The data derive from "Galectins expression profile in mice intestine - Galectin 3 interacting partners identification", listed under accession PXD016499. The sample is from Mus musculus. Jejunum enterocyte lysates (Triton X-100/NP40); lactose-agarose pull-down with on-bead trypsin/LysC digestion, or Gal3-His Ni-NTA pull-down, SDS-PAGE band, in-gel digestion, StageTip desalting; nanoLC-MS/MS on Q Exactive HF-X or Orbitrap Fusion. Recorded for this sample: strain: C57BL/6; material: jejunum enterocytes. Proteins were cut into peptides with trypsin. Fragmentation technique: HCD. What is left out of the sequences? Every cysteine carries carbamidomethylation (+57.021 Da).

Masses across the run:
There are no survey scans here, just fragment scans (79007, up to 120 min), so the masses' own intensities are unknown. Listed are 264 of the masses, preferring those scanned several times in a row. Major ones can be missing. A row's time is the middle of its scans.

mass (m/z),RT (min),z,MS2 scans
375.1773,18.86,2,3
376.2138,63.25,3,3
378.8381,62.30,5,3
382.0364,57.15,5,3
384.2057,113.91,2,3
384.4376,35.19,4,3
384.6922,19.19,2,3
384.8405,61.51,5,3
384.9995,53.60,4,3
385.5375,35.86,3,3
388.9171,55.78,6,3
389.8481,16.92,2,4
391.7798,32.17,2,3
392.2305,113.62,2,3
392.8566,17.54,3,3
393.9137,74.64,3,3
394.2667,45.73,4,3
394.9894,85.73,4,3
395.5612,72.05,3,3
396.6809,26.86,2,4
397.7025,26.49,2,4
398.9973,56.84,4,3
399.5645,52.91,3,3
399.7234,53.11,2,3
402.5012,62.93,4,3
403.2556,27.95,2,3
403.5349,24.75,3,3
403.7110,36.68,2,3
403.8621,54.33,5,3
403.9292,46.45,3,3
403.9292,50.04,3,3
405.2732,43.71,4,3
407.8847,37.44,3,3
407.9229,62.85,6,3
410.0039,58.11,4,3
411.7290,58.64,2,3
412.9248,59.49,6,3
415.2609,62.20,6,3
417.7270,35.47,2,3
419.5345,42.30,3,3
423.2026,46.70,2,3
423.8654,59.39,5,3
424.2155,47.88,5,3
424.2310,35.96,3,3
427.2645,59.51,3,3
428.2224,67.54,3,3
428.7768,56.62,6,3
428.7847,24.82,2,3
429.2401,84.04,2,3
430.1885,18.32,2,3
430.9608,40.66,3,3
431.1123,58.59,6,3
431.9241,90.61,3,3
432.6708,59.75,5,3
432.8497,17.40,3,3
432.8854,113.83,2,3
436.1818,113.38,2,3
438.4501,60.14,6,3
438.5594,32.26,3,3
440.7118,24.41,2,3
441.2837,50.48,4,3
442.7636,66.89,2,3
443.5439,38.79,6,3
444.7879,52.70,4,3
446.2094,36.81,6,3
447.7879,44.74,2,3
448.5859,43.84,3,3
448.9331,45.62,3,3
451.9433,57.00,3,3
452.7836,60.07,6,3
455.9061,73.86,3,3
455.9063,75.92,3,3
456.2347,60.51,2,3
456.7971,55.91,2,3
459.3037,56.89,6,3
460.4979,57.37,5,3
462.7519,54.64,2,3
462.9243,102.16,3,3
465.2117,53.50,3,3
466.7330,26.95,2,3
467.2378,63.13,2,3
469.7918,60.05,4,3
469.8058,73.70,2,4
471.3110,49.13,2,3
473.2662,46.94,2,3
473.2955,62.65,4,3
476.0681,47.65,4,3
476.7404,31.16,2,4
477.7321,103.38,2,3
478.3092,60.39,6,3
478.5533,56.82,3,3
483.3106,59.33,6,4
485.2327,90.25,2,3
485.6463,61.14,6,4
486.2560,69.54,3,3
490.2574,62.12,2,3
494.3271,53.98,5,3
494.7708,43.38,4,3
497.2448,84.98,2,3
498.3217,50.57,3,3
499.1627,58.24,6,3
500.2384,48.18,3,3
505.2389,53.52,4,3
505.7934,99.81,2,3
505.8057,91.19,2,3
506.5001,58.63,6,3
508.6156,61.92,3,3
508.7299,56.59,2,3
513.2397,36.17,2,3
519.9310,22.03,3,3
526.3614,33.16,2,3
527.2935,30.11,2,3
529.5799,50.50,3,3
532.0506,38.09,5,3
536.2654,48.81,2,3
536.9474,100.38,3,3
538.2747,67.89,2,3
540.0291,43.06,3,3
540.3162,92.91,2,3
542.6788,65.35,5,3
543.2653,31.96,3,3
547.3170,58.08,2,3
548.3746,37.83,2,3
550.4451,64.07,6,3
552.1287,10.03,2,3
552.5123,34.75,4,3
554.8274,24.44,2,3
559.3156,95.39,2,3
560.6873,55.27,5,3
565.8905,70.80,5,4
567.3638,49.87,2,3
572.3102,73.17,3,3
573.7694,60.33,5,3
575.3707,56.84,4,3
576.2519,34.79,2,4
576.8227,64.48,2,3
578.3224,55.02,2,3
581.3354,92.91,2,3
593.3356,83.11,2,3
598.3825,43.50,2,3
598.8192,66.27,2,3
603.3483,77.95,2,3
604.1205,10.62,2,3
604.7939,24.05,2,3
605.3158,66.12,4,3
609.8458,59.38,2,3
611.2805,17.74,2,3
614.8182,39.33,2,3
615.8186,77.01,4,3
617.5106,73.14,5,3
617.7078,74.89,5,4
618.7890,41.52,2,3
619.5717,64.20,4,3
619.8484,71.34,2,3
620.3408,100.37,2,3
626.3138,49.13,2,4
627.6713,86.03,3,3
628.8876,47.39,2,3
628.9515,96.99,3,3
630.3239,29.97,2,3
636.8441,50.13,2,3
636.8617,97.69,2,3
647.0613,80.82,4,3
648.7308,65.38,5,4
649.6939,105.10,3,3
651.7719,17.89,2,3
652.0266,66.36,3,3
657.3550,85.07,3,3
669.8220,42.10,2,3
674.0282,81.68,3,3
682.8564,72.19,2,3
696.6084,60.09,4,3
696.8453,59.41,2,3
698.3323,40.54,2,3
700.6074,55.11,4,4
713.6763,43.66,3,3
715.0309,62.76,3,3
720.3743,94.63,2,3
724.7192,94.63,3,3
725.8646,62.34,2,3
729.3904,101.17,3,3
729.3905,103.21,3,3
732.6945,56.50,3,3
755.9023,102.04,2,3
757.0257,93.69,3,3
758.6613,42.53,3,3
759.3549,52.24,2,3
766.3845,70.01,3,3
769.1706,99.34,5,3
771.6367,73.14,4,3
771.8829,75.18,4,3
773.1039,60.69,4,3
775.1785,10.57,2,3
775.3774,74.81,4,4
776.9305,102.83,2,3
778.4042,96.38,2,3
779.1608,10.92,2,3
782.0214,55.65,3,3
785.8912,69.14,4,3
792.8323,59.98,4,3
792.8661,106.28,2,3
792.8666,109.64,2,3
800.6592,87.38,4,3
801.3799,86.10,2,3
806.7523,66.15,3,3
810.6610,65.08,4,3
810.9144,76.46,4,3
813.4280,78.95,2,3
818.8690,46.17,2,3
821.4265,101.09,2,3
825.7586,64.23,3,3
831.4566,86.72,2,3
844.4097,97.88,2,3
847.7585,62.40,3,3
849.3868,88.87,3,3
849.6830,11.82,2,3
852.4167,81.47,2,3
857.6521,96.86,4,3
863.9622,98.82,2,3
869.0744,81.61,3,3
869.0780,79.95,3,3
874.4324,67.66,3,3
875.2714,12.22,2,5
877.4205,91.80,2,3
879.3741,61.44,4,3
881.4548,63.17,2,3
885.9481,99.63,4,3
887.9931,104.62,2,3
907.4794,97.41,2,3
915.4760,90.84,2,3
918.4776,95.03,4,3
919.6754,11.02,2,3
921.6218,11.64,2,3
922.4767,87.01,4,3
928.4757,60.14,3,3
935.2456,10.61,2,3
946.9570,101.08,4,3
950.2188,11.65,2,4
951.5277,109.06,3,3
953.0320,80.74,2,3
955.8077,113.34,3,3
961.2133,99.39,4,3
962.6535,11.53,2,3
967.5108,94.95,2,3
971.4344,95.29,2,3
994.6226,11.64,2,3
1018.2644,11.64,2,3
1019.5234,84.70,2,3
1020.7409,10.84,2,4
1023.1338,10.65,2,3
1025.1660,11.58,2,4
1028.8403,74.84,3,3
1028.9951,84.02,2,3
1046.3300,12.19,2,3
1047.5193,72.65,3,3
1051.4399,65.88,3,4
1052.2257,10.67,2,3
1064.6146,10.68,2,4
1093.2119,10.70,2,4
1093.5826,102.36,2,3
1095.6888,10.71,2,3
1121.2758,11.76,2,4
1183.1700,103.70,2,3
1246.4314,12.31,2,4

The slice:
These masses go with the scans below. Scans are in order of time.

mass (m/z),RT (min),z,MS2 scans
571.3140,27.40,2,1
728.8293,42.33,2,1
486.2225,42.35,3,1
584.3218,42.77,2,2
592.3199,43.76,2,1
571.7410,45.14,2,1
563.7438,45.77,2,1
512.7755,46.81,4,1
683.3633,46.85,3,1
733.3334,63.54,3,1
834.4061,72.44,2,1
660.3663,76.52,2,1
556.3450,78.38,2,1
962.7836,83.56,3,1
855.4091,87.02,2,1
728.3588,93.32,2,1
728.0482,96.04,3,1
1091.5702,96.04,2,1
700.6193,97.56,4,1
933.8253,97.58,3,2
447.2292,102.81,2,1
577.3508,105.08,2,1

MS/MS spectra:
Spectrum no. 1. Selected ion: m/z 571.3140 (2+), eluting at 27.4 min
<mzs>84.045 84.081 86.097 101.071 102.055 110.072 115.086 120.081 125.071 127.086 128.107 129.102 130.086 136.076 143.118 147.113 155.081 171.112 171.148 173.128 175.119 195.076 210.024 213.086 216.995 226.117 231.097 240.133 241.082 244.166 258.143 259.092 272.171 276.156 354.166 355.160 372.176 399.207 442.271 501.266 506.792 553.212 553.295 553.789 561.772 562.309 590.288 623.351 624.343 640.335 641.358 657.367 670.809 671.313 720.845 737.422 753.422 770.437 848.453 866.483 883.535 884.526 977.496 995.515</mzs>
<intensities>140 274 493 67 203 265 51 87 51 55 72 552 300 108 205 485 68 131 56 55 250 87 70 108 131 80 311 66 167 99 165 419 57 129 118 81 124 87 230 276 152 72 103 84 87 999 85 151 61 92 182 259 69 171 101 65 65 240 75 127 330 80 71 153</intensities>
Peptide: EELLRPQEK
Conf.: 99%
Fragment assignments: 84.05 E-18 immonium | 84.08 K-17 immonium | 86.10 L/I immonium | 101.07 Q immonium | 102.06 a1 | 129.10 y1-18 | 130.09 y1-17 | 147.11 y1 | 226.12 internal-PQ | 231.10 a2 | 241.08 b2-18 | 258.14 y2-18 | 259.09 b2 | 276.16 y2 | 354.17 b3-18 | 355.16 internal-PQE | 372.18 b3 | 442.27 y7^2 | 501.27 y4 | 506.79 y8^2 | 562.31 precursor-18^2 | 623.35 b5-18 | 640.34 y5-17 | 641.36 b5 | 657.37 y5 | 753.42 y6-17 | 883.54 y7 | 977.50 b8-18 | 995.52 b8

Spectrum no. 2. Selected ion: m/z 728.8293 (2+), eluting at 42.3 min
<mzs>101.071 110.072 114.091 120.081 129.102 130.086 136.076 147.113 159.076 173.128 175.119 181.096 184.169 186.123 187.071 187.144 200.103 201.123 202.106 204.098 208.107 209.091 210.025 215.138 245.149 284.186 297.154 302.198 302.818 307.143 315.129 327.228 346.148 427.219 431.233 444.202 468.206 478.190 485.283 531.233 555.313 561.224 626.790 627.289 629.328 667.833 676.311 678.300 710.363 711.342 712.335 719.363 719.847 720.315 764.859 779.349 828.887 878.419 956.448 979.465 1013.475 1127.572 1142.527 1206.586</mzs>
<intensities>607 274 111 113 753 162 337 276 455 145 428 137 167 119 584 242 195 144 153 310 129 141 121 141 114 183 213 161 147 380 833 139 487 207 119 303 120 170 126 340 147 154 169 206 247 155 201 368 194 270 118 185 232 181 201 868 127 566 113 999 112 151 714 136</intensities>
Peptide: DAQYTVTFSHCK
Conf.: 99%
Fragment assignments: 101.07 Q immonium | 110.07 H immonium | 120.08 F immonium | 129.10 y1-18 | 130.09 y1-17 | 136.08 Y immonium | 147.11 y1 | 159.08 a2 | 173.13 internal-TV-28 | 187.07 b2 | 200.10 internal-AQ | 201.12 internal-TV | 307.14 y2 | 315.13 b3 | 444.20 y3 | 478.19 b4 | 531.23 y4 | 561.22 b5-18 | 626.79 y10-18^2 | 627.29 y10-17^2 | 720.32 precursor-17^2 | 779.35 b7 | 878.42 y7 | 979.47 y8 | 1142.53 y9

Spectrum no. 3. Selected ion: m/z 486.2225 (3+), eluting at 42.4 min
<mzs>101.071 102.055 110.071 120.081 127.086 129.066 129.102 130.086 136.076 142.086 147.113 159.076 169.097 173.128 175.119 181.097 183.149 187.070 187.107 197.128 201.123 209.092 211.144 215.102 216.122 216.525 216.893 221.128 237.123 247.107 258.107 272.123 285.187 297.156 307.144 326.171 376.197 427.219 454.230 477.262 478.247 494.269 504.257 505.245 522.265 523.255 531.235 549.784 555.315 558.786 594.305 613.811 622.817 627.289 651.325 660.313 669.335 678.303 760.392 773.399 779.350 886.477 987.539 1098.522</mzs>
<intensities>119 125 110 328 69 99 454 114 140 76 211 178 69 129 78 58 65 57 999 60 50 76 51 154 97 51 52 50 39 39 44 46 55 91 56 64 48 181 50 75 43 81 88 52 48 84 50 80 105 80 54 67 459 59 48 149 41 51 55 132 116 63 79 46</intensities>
The same neutral mass as scan 2, at another charge and at about the same time. Shared peaks include that scan's b2, b7, y1, y2 and y4.
Peptide: DAQYTVTFSHCK
Conf.: 99%
Fragment assignments: 101.07 Q immonium | 110.07 H immonium | 120.08 F immonium | 129.10 y1-18 | 130.09 y1-17 | 136.08 Y immonium | 147.11 y1 | 159.08 a2 | 187.07 b2 | 307.14 y2 | 531.24 y4 | 627.29 y10-17^2 | 678.30 b6 | 779.35 b7

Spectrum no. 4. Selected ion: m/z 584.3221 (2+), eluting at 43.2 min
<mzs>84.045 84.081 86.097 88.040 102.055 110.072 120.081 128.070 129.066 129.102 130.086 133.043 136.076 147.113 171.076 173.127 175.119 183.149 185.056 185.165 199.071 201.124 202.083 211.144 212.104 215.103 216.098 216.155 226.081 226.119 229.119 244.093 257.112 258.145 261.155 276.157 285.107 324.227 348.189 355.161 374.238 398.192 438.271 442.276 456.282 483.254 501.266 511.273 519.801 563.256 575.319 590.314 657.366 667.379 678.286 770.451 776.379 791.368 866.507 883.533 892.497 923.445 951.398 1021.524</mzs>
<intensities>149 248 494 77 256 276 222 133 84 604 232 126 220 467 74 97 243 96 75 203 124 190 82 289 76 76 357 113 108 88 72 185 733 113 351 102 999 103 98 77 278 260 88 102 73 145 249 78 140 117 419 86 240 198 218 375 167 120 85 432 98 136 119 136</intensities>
Compared with scan 1, the neutral mass is about 26.02 Da heavier. The peaks in common include scan 1's y1, y2, y4, y5, y7 and y7^2. Moved by the same mass: that scan's b2 to 285.11, b3 to 398.19, b5 to 667.38, b8 to 1021.52.
Peptide: [Delta:H(2)C(2)]-EELLRPQEK
Conf.: 75%
Fragment assignments: 84.05 E-18 immonium | 84.08 K-17 immonium | 86.10 L/I immonium | 102.06 E immonium | 128.07 a1 | 129.10 y1-18 | 130.09 y1-17 | 147.11 y1 | 226.12 internal-PQ | 257.11 a2 | 258.15 y2-18 | 276.16 y2 | 285.11 b2 | 355.16 internal-PQE | 398.19 b3 | 442.28 y7^2 | 483.25 y4-18 | 501.27 y4 | 511.27 b4 | 575.32 precursor-18^2 | 657.37 y5 | 667.38 b5 | 770.45 y6 | 866.51 y7-17 | 883.53 y7 | 892.50 b7 | 1021.52 b8

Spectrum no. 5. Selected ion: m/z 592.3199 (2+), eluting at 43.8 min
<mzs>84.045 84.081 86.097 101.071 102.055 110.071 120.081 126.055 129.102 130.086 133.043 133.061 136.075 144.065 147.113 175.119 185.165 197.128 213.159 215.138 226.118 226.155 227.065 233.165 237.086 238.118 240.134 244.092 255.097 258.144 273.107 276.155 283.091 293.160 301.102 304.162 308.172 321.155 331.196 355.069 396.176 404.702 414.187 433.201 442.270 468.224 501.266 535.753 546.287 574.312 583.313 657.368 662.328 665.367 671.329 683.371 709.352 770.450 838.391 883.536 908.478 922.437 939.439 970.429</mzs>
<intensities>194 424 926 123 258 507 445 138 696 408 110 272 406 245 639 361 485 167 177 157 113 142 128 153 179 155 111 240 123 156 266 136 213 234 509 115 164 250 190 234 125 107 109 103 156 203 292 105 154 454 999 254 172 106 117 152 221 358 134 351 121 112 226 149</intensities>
Against scan 1, the neutral mass is about 42.01 Da heavier. Recurring here: that scan's y1, y2, y4, y5, y7 and y7^2. Shifted by that mass: scan 1's b2 to 301.10, b3 to 414.19, b5 to 683.37.
Peptide: [Acetyl]-EELLRPQEK
Conf.: 55%
Fragment assignments: 84.05 E-18 immonium | 84.08 K-17 immonium | 86.10 L/I immonium | 101.07 Q immonium | 102.06 E immonium | 129.10 y1-18 | 130.09 y1-17 | 144.07 a1 | 147.11 y1 | 226.12 internal-PQ | 258.14 y2-18 | 273.11 a2 | 276.16 y2 | 283.09 b2-18 | 301.10 b2 | 396.18 b3-18 | 414.19 b3 | 442.27 y7^2 | 501.27 y4 | 583.31 precursor-18^2 | 657.37 y5 | 665.37 b5-18 | 683.37 b5 | 770.45 y6 | 883.54 y7 | 908.48 b7

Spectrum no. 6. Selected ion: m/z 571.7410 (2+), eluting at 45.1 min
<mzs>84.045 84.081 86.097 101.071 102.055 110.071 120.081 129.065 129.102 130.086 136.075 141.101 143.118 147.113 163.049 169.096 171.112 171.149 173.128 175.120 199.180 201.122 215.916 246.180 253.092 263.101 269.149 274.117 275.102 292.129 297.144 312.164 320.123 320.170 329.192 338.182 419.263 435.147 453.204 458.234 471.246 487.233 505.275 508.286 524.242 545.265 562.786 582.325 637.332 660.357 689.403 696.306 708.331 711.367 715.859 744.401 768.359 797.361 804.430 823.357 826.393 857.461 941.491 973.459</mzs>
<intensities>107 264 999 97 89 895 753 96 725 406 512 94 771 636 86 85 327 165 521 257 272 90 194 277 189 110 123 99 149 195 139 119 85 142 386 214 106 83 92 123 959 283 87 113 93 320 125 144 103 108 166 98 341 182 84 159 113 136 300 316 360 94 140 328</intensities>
Peptide: [Acetyl]-NYDYSEPGR
Conf.: 85%
Fragment assignments: 84.05 E-18 immonium | 102.06 E immonium | 129.07 a1 | 136.08 Y immonium | 175.12 y1 | 292.13 a2 | 312.16 y3-17 | 320.12 b2 | 329.19 y3 | 435.15 b3 | 458.23 y4 | 545.27 y5 | 708.33 y6 | 823.36 y7

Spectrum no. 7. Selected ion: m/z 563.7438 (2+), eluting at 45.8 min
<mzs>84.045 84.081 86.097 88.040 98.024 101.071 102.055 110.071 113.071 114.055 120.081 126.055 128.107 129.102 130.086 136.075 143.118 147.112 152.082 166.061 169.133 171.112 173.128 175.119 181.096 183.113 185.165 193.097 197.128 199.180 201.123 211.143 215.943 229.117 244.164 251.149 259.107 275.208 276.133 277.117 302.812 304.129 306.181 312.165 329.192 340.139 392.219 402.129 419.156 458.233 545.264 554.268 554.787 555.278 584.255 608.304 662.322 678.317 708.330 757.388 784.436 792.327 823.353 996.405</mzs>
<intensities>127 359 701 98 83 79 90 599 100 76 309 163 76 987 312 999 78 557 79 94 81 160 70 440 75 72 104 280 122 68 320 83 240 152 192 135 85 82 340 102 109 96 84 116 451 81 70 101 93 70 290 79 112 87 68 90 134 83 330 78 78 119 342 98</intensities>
Against scan 6, this peptide measures about 15.99 Da lighter. The peaks in common include scan 6's y1, y3, y4, y5, y6 and y7. Moved by the same mass: that scan's b2 to 304.13, b3 to 419.16.
Peptide: [Delta:H(2)C(2)]-NYDYSEPGR
Conf.: 85%
Fragment assignments: 84.05 E-18 immonium | 88.04 D immonium | 102.06 E immonium | 113.07 a1 | 136.08 Y immonium | 175.12 y1 | 276.13 a2 | 304.13 b2 | 312.17 y3-17 | 329.19 y3 | 402.13 b3-17 | 419.16 b3 | 458.23 y4 | 545.26 y5 | 708.33 y6 | 823.35 y7

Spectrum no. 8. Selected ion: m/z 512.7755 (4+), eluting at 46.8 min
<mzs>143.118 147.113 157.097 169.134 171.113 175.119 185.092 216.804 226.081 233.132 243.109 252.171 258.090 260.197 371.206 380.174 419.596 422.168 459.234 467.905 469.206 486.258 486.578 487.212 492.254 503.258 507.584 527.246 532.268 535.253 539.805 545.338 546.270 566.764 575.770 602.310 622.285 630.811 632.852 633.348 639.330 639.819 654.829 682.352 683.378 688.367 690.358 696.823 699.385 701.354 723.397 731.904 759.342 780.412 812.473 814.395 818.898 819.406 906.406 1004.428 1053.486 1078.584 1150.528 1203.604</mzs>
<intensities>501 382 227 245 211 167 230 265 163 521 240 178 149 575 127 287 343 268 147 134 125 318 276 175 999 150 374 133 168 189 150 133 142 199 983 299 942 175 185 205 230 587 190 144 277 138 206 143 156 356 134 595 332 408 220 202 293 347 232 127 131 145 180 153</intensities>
Peptide: SPSSQVPTSVHELRPADIK
Conf.: 90%
Fragment assignments: 147.11 y1 | 157.10 a2 | 185.09 b2 | 260.20 y2 | 469.21 b5-18 | 487.21 b5 | 539.81 y9^2 | 632.85 y11^2 | 683.38 y12^2 | 723.40 y13-17^2 | 731.90 y13^2
Probably mixed in: M[Oxidation]IKPFFHSLCDK (3+, m/z 513.59): 422.17 y3 | 535.25 y4 | 622.29 y5 | 759.34 y6 | 780.41 b6 | 1053.49 y8 | 1150.53 y9

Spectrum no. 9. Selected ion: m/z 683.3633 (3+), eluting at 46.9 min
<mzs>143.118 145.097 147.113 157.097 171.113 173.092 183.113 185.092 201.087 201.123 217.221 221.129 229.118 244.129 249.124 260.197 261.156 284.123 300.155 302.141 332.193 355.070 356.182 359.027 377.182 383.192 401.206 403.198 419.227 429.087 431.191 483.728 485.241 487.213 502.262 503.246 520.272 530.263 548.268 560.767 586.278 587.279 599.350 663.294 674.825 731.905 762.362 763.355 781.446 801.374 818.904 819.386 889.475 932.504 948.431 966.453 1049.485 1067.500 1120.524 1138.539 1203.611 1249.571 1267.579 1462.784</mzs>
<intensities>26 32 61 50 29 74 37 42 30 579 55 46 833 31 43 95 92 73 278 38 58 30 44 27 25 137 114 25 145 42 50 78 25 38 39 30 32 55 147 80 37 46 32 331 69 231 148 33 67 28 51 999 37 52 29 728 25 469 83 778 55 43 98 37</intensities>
The same neutral mass as scan 8, in a different charge state and at about the same time. Shared peaks include scan 8's b2, b5, y1, y2 and y13^2.
Peptide: SPSSQVPTSVHELRPADIK
Conf.: 90%
Fragment assignments: 147.11 y1 | 157.10 a2 | 185.09 b2 | 244.13 a3 | 260.20 y2 | 487.21 b5 | 586.28 b6 | 731.91 y13^2 | 781.45 y14^2 | 932.50 y17^2 | 1462.78 y13

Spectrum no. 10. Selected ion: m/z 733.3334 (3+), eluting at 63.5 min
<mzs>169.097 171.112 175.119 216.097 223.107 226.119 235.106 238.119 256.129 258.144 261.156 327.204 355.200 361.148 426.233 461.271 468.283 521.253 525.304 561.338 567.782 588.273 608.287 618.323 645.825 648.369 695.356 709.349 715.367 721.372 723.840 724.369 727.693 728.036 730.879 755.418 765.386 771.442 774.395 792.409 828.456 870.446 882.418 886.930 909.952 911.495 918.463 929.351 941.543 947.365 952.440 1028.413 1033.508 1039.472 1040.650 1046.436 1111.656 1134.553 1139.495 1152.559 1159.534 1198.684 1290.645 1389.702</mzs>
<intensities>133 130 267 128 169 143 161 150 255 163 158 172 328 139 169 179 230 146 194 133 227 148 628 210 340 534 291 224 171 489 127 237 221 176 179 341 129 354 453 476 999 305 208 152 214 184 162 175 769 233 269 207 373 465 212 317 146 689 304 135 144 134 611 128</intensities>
Peptide: DFTCHQGTVLSCAISSDATK
Conf.: 90%
Fragment assignments: 235.11 a2 | 258.14 internal-GTV | 521.25 y5 | 567.78 y11-18^2 | 608.29 y6 | 721.37 y7 | 774.40 y8-18 | 792.41 y8 | 929.35 b8-18 | 947.37 b8 | 952.44 y9 | 1039.47 y10 | 1046.44 b9 | 1134.55 y11-18 | 1152.56 y11

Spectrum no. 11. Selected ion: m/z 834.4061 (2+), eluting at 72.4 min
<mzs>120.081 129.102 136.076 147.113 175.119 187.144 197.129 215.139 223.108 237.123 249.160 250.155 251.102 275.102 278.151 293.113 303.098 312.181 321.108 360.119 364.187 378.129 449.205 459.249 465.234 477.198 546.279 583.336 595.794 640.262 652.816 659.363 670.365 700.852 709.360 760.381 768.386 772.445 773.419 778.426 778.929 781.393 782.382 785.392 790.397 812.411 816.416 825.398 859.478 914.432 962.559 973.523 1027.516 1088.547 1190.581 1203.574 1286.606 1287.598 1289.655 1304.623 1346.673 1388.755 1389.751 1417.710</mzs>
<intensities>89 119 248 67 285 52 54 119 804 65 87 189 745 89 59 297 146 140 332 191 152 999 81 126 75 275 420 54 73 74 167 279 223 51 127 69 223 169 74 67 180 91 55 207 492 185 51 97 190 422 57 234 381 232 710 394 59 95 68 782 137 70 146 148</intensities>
Peptide: SYITDDNSLLSFHR
Conf.: 99%
Fragment assignments: 120.08 F immonium | 136.08 Y immonium | 175.12 y1 | 187.14 internal-IT-28 | 197.13 internal-IT-18 | 215.14 internal-IT | 223.11 a2 | 251.10 b2 | 312.18 y2 | 364.19 b3 | 459.25 y3 | 465.23 b4 | 546.28 y4 | 652.82 y11^2 | 659.36 y5 | 709.36 y12^2 | 772.45 y6 | 782.38 y13-17^2 | 825.40 precursor-18^2 | 859.48 y7 | 973.52 y8 | 1088.55 y9 | 1203.57 y10 | 1286.61 y11-18 | 1287.60 y11-17 | 1304.62 y11 | 1417.71 y12

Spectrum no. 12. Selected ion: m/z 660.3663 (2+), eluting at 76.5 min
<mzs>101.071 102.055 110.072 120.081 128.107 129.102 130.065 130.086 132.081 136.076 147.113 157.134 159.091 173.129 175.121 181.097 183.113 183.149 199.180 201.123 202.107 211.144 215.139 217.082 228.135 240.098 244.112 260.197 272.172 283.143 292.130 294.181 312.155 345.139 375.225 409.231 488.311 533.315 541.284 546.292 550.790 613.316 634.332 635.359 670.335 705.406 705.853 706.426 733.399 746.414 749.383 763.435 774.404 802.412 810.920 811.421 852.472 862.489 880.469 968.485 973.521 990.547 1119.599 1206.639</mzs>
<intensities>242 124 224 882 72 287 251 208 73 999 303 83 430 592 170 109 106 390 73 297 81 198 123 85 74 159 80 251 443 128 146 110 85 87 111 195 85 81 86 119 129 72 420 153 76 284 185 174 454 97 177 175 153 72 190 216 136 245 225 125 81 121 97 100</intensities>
Peptide: ISEQVQFLDIK
Conf.: 99%
Fragment assignments: 101.07 Q immonium | 102.06 E immonium | 120.08 F immonium | 129.10 y1-18 | 130.09 y1-17 | 147.11 y1 | 173.13 a2 | 183.11 b2-18 | 201.12 b2 | 260.20 y2 | 312.16 b3-18 | 345.14 internal-SEQ | 375.23 y3 | 488.31 y4 | 746.41 y6-17 | 763.44 y6 | 862.49 y7 | 973.52 y8-17 | 990.55 y8 | 1119.60 y9 | 1206.64 y10

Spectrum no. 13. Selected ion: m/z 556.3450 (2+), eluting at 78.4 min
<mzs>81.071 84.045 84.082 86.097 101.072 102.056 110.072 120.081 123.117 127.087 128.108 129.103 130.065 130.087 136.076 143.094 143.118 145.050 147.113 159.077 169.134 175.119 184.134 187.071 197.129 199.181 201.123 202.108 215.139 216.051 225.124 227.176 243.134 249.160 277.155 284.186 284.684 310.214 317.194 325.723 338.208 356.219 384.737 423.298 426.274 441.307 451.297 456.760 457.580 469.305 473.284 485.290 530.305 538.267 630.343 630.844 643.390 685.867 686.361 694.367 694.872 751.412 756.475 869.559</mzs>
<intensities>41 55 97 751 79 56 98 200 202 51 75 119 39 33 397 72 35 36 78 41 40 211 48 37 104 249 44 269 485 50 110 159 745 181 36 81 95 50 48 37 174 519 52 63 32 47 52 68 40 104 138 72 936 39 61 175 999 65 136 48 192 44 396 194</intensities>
Peptide: ELLIIGGVAAR
Conf.: 99%
Fragment assignments: 84.05 E-18 immonium | 86.10 L/I immonium | 102.06 a1 | 175.12 y1 | 199.18 internal-LL-28 | 215.14 a2 | 225.12 b2-18 | 227.18 internal-LL | 243.13 b2 | 317.19 y3 | 338.21 b3-18 | 356.22 b3 | 441.31 a4 | 451.30 b4-18 | 469.31 b4 | 473.28 y5 | 530.31 y6 | 643.39 y7 | 756.48 y8 | 869.56 y9

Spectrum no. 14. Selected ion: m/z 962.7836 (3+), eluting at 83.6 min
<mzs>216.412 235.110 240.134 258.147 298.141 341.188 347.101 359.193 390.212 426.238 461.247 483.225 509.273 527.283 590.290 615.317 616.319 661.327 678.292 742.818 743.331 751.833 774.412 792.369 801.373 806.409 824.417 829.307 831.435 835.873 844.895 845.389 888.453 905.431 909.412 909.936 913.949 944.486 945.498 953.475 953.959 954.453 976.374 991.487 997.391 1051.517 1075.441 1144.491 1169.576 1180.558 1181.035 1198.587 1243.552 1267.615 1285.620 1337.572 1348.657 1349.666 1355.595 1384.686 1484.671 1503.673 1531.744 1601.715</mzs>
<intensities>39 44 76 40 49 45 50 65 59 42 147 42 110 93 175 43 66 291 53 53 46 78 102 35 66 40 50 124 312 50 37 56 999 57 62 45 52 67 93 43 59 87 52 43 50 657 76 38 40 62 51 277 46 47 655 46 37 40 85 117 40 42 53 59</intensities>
Peptide: EKTPAPAEGQCADFVSFYGGLAEASQR
Conf.: 99%
Fragment assignments: 240.13 b2-18 | 258.15 b2 | 298.14 internal-PAE | 347.10 internal-CAD | 359.19 b3 | 390.21 y3 | 461.25 y4 | 509.27 b5-18 | 527.28 b5 | 590.29 y5 | 661.33 y6 | 751.83 b14^2 | 774.41 y7 | 792.37 b15-18^2 | 801.37 b15^2 | 806.41 b8-18 | 824.42 b8 | 831.44 y8 | 835.87 b16-18^2 | 888.45 y9 | 909.41 b17-18^2 | 991.49 b10-18 | 1051.52 y10 | 1198.59 y11 | 1267.62 y12-18 | 1285.62 y12 | 1337.57 b13-18 | 1355.60 b13 | 1384.69 y13 | 1531.74 y14 | 1601.72 b15

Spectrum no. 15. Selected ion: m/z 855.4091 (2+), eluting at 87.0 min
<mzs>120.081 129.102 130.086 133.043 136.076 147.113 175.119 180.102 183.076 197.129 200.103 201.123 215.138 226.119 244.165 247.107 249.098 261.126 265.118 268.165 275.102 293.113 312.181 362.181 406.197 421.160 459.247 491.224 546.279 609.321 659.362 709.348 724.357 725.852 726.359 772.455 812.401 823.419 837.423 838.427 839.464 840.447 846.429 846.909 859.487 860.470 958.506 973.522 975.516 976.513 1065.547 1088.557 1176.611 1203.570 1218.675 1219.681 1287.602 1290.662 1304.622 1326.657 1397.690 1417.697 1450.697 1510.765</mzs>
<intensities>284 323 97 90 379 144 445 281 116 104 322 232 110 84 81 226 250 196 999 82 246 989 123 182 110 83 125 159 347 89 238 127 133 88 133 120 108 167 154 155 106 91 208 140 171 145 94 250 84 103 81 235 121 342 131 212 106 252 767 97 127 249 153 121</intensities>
Against scan 11, the neutral mass is about 42.01 Da heavier. The peaks in common include that scan's y6, y7, y8, y9, y10, y11, y12 and y12^2. Shifted by that mass: scan 11's b2 to 293.11, b3 to 406.20.
Peptide: [Acetyl]-SYITDDNSLLSFHR
Conf.: 85%
Fragment assignments: 120.08 F immonium | 136.08 Y immonium | 175.12 y1 | 197.13 internal-IT-18 | 201.12 internal-SL | 215.14 internal-IT | 265.12 a2 | 275.10 b2-18 | 293.11 b2 | 312.18 y2 | 406.20 b3 | 459.25 y3 | 546.28 y4 | 659.36 y5 | 709.35 y12^2 | 772.46 y6 | 846.91 precursor-17^2 | 859.49 y7 | 973.52 y8 | 1088.56 y9 | 1203.57 y10 | 1287.60 y11-17 | 1304.62 y11 | 1417.70 y12

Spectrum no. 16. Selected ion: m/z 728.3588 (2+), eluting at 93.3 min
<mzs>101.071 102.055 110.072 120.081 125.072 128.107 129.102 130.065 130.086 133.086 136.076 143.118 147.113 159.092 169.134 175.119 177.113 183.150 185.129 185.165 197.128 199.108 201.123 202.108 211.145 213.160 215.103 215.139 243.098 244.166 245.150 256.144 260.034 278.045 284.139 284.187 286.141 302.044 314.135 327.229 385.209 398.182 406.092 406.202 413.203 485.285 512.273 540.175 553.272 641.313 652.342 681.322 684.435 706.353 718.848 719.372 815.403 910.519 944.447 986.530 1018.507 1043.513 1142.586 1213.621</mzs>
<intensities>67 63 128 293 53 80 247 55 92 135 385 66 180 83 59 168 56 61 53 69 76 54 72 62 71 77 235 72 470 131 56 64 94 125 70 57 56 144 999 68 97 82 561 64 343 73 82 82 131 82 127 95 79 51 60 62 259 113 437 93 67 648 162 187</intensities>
Peptide: [Delta:H(2)C(2)]-SEAVVEYVFSGSR
Conf.: 80%
Fragment assignments: 102.06 E immonium | 120.08 F immonium | 136.08 Y immonium | 175.12 y1 | 215.10 a2 | 243.10 b2 | 286.14 a3 | 314.14 b3 | 385.21 a4 | 406.20 y4 | 413.20 b4 | 512.27 b5 | 553.27 y5 | 641.31 b6 | 652.34 y6 | 815.40 y7 | 944.45 y8 | 1043.51 y9 | 1142.59 y10 | 1213.62 y11

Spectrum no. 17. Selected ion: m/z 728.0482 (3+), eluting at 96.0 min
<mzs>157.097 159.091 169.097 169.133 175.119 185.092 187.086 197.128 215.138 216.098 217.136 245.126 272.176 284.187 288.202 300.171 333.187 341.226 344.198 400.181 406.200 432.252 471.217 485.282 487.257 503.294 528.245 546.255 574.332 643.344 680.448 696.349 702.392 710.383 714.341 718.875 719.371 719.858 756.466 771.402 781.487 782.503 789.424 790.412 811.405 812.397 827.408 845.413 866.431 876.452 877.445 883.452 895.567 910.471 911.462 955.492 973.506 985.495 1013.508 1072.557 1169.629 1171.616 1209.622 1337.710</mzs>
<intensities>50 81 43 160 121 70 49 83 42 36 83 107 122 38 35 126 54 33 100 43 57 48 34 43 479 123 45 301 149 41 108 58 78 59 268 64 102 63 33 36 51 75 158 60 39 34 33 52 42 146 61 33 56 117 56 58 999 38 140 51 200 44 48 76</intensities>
Peptide: LWPFVSDPAPVPSSQAAVSAR
Conf.: 99%
Fragment assignments: 157.10 internal-PS-28 | 159.09 W immonium | 169.10 internal-PA | 169.13 internal-PV-28 | 175.12 y1 | 185.09 internal-PS | 197.13 internal-PV | 216.10 internal-SQ | 245.13 internal-PF | 272.18 a2 | 300.17 b2 | 333.19 y3 | 344.20 internal-PFV | 400.18 internal-PSSQ | 432.25 y4 | 471.22 internal-PSSQA | 485.28 y5-18 | 487.26 y10^2 | 503.29 y5 | 546.26 internal-PFVSD | 574.33 y6 | 702.39 y7 | 771.40 y8-18 | 789.42 y8 | 811.41 y17-17^2 | 827.41 b7-18 | 845.41 b7 | 876.45 y9 | 955.49 y10-18 | 973.51 y10 | 1013.51 b9 | 1072.56 y11 | 1169.63 y12 | 1209.62 b11 | 1337.71 y14

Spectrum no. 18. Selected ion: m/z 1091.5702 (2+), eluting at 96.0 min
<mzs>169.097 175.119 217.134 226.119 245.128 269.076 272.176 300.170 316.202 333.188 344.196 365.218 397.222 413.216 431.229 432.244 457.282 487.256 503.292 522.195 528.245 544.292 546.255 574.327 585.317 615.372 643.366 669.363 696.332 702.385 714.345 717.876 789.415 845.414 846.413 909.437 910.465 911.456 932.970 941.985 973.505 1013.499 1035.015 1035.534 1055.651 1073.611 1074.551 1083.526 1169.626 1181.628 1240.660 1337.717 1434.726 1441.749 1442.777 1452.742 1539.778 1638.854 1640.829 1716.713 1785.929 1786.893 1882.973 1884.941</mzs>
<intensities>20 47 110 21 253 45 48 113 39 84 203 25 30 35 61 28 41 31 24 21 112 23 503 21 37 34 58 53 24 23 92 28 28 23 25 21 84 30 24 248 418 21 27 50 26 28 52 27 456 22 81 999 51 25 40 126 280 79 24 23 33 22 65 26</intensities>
The same neutral mass as scan 17, at another charge and at about the same time. The peaks in common include that scan's y5, y6, y7, y8, y10, y10^2, y12 and y14.
Peptide: LWPFVSDPAPVPSSQAAVSAR
Conf.: 99%
Fragment assignments: 169.10 internal-PA | 175.12 y1 | 217.13 internal-PF-28 | 245.13 internal-PF | 272.18 a2 | 300.17 b2 | 333.19 y3 | 344.20 internal-PFV | 365.22 internal-PAPV | 397.22 b3 | 431.23 internal-PFVS | 487.26 y10^2 | 503.29 y5 | 544.29 b4 | 546.26 internal-PFVSD | 574.33 y6 | 585.32 y12^2 | 643.37 b5 | 669.36 y14^2 | 702.39 y7 | 717.88 y15-18^2 | 789.42 y8 | 845.41 b7 | 846.41 b7 isotope | 932.97 y19-18^2 | 941.99 y19^2 | 973.51 y10 | 1013.50 b9 | 1035.02 y20^2 | 1169.63 y12 | 1240.66 y13 | 1337.72 y14 | 1434.73 y15-18 | 1452.74 y15 | 1539.78 y16 | 1638.85 y17 | 1785.93 y18 | 1882.97 y19

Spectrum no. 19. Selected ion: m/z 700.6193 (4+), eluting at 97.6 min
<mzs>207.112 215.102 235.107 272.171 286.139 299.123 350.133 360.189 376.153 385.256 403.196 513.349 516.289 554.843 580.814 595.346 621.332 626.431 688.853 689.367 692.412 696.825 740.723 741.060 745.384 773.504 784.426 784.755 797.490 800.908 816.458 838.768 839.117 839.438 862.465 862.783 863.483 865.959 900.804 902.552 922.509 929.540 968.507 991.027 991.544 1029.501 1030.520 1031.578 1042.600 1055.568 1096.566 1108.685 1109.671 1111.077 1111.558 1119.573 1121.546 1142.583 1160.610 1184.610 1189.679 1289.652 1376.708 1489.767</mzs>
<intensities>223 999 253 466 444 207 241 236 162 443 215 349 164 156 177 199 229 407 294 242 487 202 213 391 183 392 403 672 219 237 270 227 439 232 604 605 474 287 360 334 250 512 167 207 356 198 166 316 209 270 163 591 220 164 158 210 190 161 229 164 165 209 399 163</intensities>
Peptide: VDAYIQEHLLQISEEEEFLKLPR
Conf.: 99%
Fragment assignments: 207.11 internal-AY-28 | 215.10 b2 | 235.11 internal-AY | 272.17 y2 | 286.14 b3 | 350.13 internal-DAY | 385.26 y3 | 513.35 y4 | 516.29 y8^2 | 580.81 y9^2 | 626.43 y5 | 688.85 y11^2 | 745.38 y12^2 | 773.50 y6 | 784.43 y19^3 | 784.76 y19^3 isotope | 800.91 y13-17^2 | 838.77 y20^3 | 862.47 y21^3 | 865.96 y14^2 | 900.80 y22^3 | 902.55 y7 | 922.51 y15^2 | 991.03 y16^2 | 1031.58 y8 | 1055.57 y17^2 | 1111.08 y18-17^2 | 1119.57 y18^2 | 1160.61 y9 | 1289.65 y10 | 1376.71 y11 | 1489.77 y12

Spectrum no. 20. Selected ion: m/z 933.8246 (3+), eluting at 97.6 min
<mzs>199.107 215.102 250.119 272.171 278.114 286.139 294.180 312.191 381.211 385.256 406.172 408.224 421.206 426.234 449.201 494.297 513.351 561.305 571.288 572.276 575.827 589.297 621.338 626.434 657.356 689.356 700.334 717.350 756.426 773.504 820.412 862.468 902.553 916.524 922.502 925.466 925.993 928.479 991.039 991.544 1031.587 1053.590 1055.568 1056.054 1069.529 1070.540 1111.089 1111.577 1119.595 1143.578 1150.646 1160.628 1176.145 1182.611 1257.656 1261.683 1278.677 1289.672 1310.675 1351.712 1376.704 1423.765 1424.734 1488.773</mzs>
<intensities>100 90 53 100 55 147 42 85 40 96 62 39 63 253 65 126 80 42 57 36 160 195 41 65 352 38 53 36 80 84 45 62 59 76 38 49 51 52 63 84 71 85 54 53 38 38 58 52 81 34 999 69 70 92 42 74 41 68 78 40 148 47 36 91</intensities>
Same neutral mass as scan 19, in a different charge state and at about the same time. Recurring here: that scan's y8, y9, y10, y11, y15^2, y16^2, y17^2 and y18^2.
Peptide: VDAYIQEHLLQISEEEEFLKLPR
Conf.: 99%
Fragment assignments: 215.10 b2 | 272.17 y2 | 286.14 b3 | 385.26 y3 | 421.21 a4 | 449.20 b4 | 513.35 y4 | 626.43 y5 | 773.50 y6 | 820.41 b14^2 | 902.55 y7 | 922.50 y15^2 | 991.04 y16^2 | 991.54 y16^2 isotope | 1031.59 y8 | 1055.57 y17^2 | 1069.53 b9 | 1070.54 b9 isotope | 1111.09 y18-17^2 | 1119.60 y18^2 | 1160.63 y9 | 1176.15 y19^2 | 1182.61 b10 | 1257.66 y20^2 | 1289.67 y10 | 1310.68 b11 | 1376.70 y11 | 1423.77 b12

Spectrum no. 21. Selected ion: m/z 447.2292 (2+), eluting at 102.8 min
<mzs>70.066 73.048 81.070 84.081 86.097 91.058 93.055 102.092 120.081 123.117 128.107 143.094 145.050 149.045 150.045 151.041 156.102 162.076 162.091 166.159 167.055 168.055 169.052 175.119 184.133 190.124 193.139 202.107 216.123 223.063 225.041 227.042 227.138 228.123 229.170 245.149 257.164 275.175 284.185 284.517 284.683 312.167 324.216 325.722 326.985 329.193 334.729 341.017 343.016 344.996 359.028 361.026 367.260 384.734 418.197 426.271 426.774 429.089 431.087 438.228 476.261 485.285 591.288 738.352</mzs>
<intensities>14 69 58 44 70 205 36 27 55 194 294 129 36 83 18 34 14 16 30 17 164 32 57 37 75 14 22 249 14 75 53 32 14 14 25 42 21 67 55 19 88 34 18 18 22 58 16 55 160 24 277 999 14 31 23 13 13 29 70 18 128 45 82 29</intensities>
Peptide: [Acetyl]-LFDFPGR
Conf.: 75%
Fragment assignments: 70.07 P immonium | 86.10 L/I immonium | 120.08 F immonium | 128.11 a1 | 156.10 b1 | 175.12 y1 | 275.18 a2 | 312.17 y3-17 | 329.19 y3 | 418.20 b3 | 438.23 precursor-18^2 | 476.26 y4 | 591.29 y5 | 738.35 y6

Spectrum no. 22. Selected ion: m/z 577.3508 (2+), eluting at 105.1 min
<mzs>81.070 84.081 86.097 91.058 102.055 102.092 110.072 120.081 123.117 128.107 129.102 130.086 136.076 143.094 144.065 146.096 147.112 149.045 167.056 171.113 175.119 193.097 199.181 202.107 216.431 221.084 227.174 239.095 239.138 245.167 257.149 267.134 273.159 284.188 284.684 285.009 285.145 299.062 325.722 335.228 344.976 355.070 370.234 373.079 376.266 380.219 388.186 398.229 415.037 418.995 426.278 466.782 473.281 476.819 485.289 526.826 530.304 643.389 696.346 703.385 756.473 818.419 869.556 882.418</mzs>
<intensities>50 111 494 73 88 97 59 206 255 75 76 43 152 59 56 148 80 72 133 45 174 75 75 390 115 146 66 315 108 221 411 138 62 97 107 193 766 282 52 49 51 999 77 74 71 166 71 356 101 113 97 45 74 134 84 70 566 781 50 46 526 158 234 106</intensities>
Against scan 13, the neutral mass is about 42.01 Da heavier. The peaks in common include that scan's y1, y5, y6, y7, y8 and y9. Moved by the same mass: scan 13's b2 to 285.15, b3 to 398.23.
Peptide: [Acetyl]-ELLIIGGVAAR
Conf.: 60%
Fragment assignments: 86.10 L/I immonium | 102.06 E immonium | 144.07 a1 | 171.11 internal-IG | 175.12 y1 | 199.18 internal-LL-28 | 227.17 internal-LL | 257.15 a2 | 267.13 b2-18 | 285.15 b2 | 370.23 a3 | 380.22 b3-18 | 398.23 b3 | 473.28 y5 | 530.30 y6 | 643.39 y7 | 756.47 y8 | 869.56 y9

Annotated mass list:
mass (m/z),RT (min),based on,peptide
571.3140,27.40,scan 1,EELLRPQEK
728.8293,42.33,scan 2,DAQYTVTFSHCK
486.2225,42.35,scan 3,DAQYTVTFSHCK
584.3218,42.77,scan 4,[Delta:H(2)C(2)]-EELLRPQEK (uncertain)
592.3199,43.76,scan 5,[Acetyl]-EELLRPQEK (uncertain)
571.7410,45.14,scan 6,[Acetyl]-NYDYSEPGR
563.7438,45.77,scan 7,[Delta:H(2)C(2)]-NYDYSEPGR
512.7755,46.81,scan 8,SPSSQVPTSVHELRPADIK
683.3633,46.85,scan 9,SPSSQVPTSVHELRPADIK
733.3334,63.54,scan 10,DFTCHQGTVLSCAISSDATK
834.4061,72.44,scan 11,SYITDDNSLLSFHR
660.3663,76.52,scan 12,ISEQVQFLDIK
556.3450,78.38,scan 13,ELLIIGGVAAR
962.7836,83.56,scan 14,EKTPAPAEGQCADFVSFYGGLAEASQR
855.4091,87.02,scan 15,[Acetyl]-SYITDDNSLLSFHR
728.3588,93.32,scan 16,[Delta:H(2)C(2)]-SEAVVEYVFSGSR (uncertain)
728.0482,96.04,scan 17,LWPFVSDPAPVPSSQAAVSAR
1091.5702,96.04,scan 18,LWPFVSDPAPVPSSQAAVSAR
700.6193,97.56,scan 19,VDAYIQEHLLQISEEEEFLKLPR
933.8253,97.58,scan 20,VDAYIQEHLLQISEEEEFLKLPR
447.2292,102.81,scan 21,[Acetyl]-LFDFPGR (uncertain)
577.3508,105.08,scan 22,[Acetyl]-ELLIIGGVAAR (uncertain)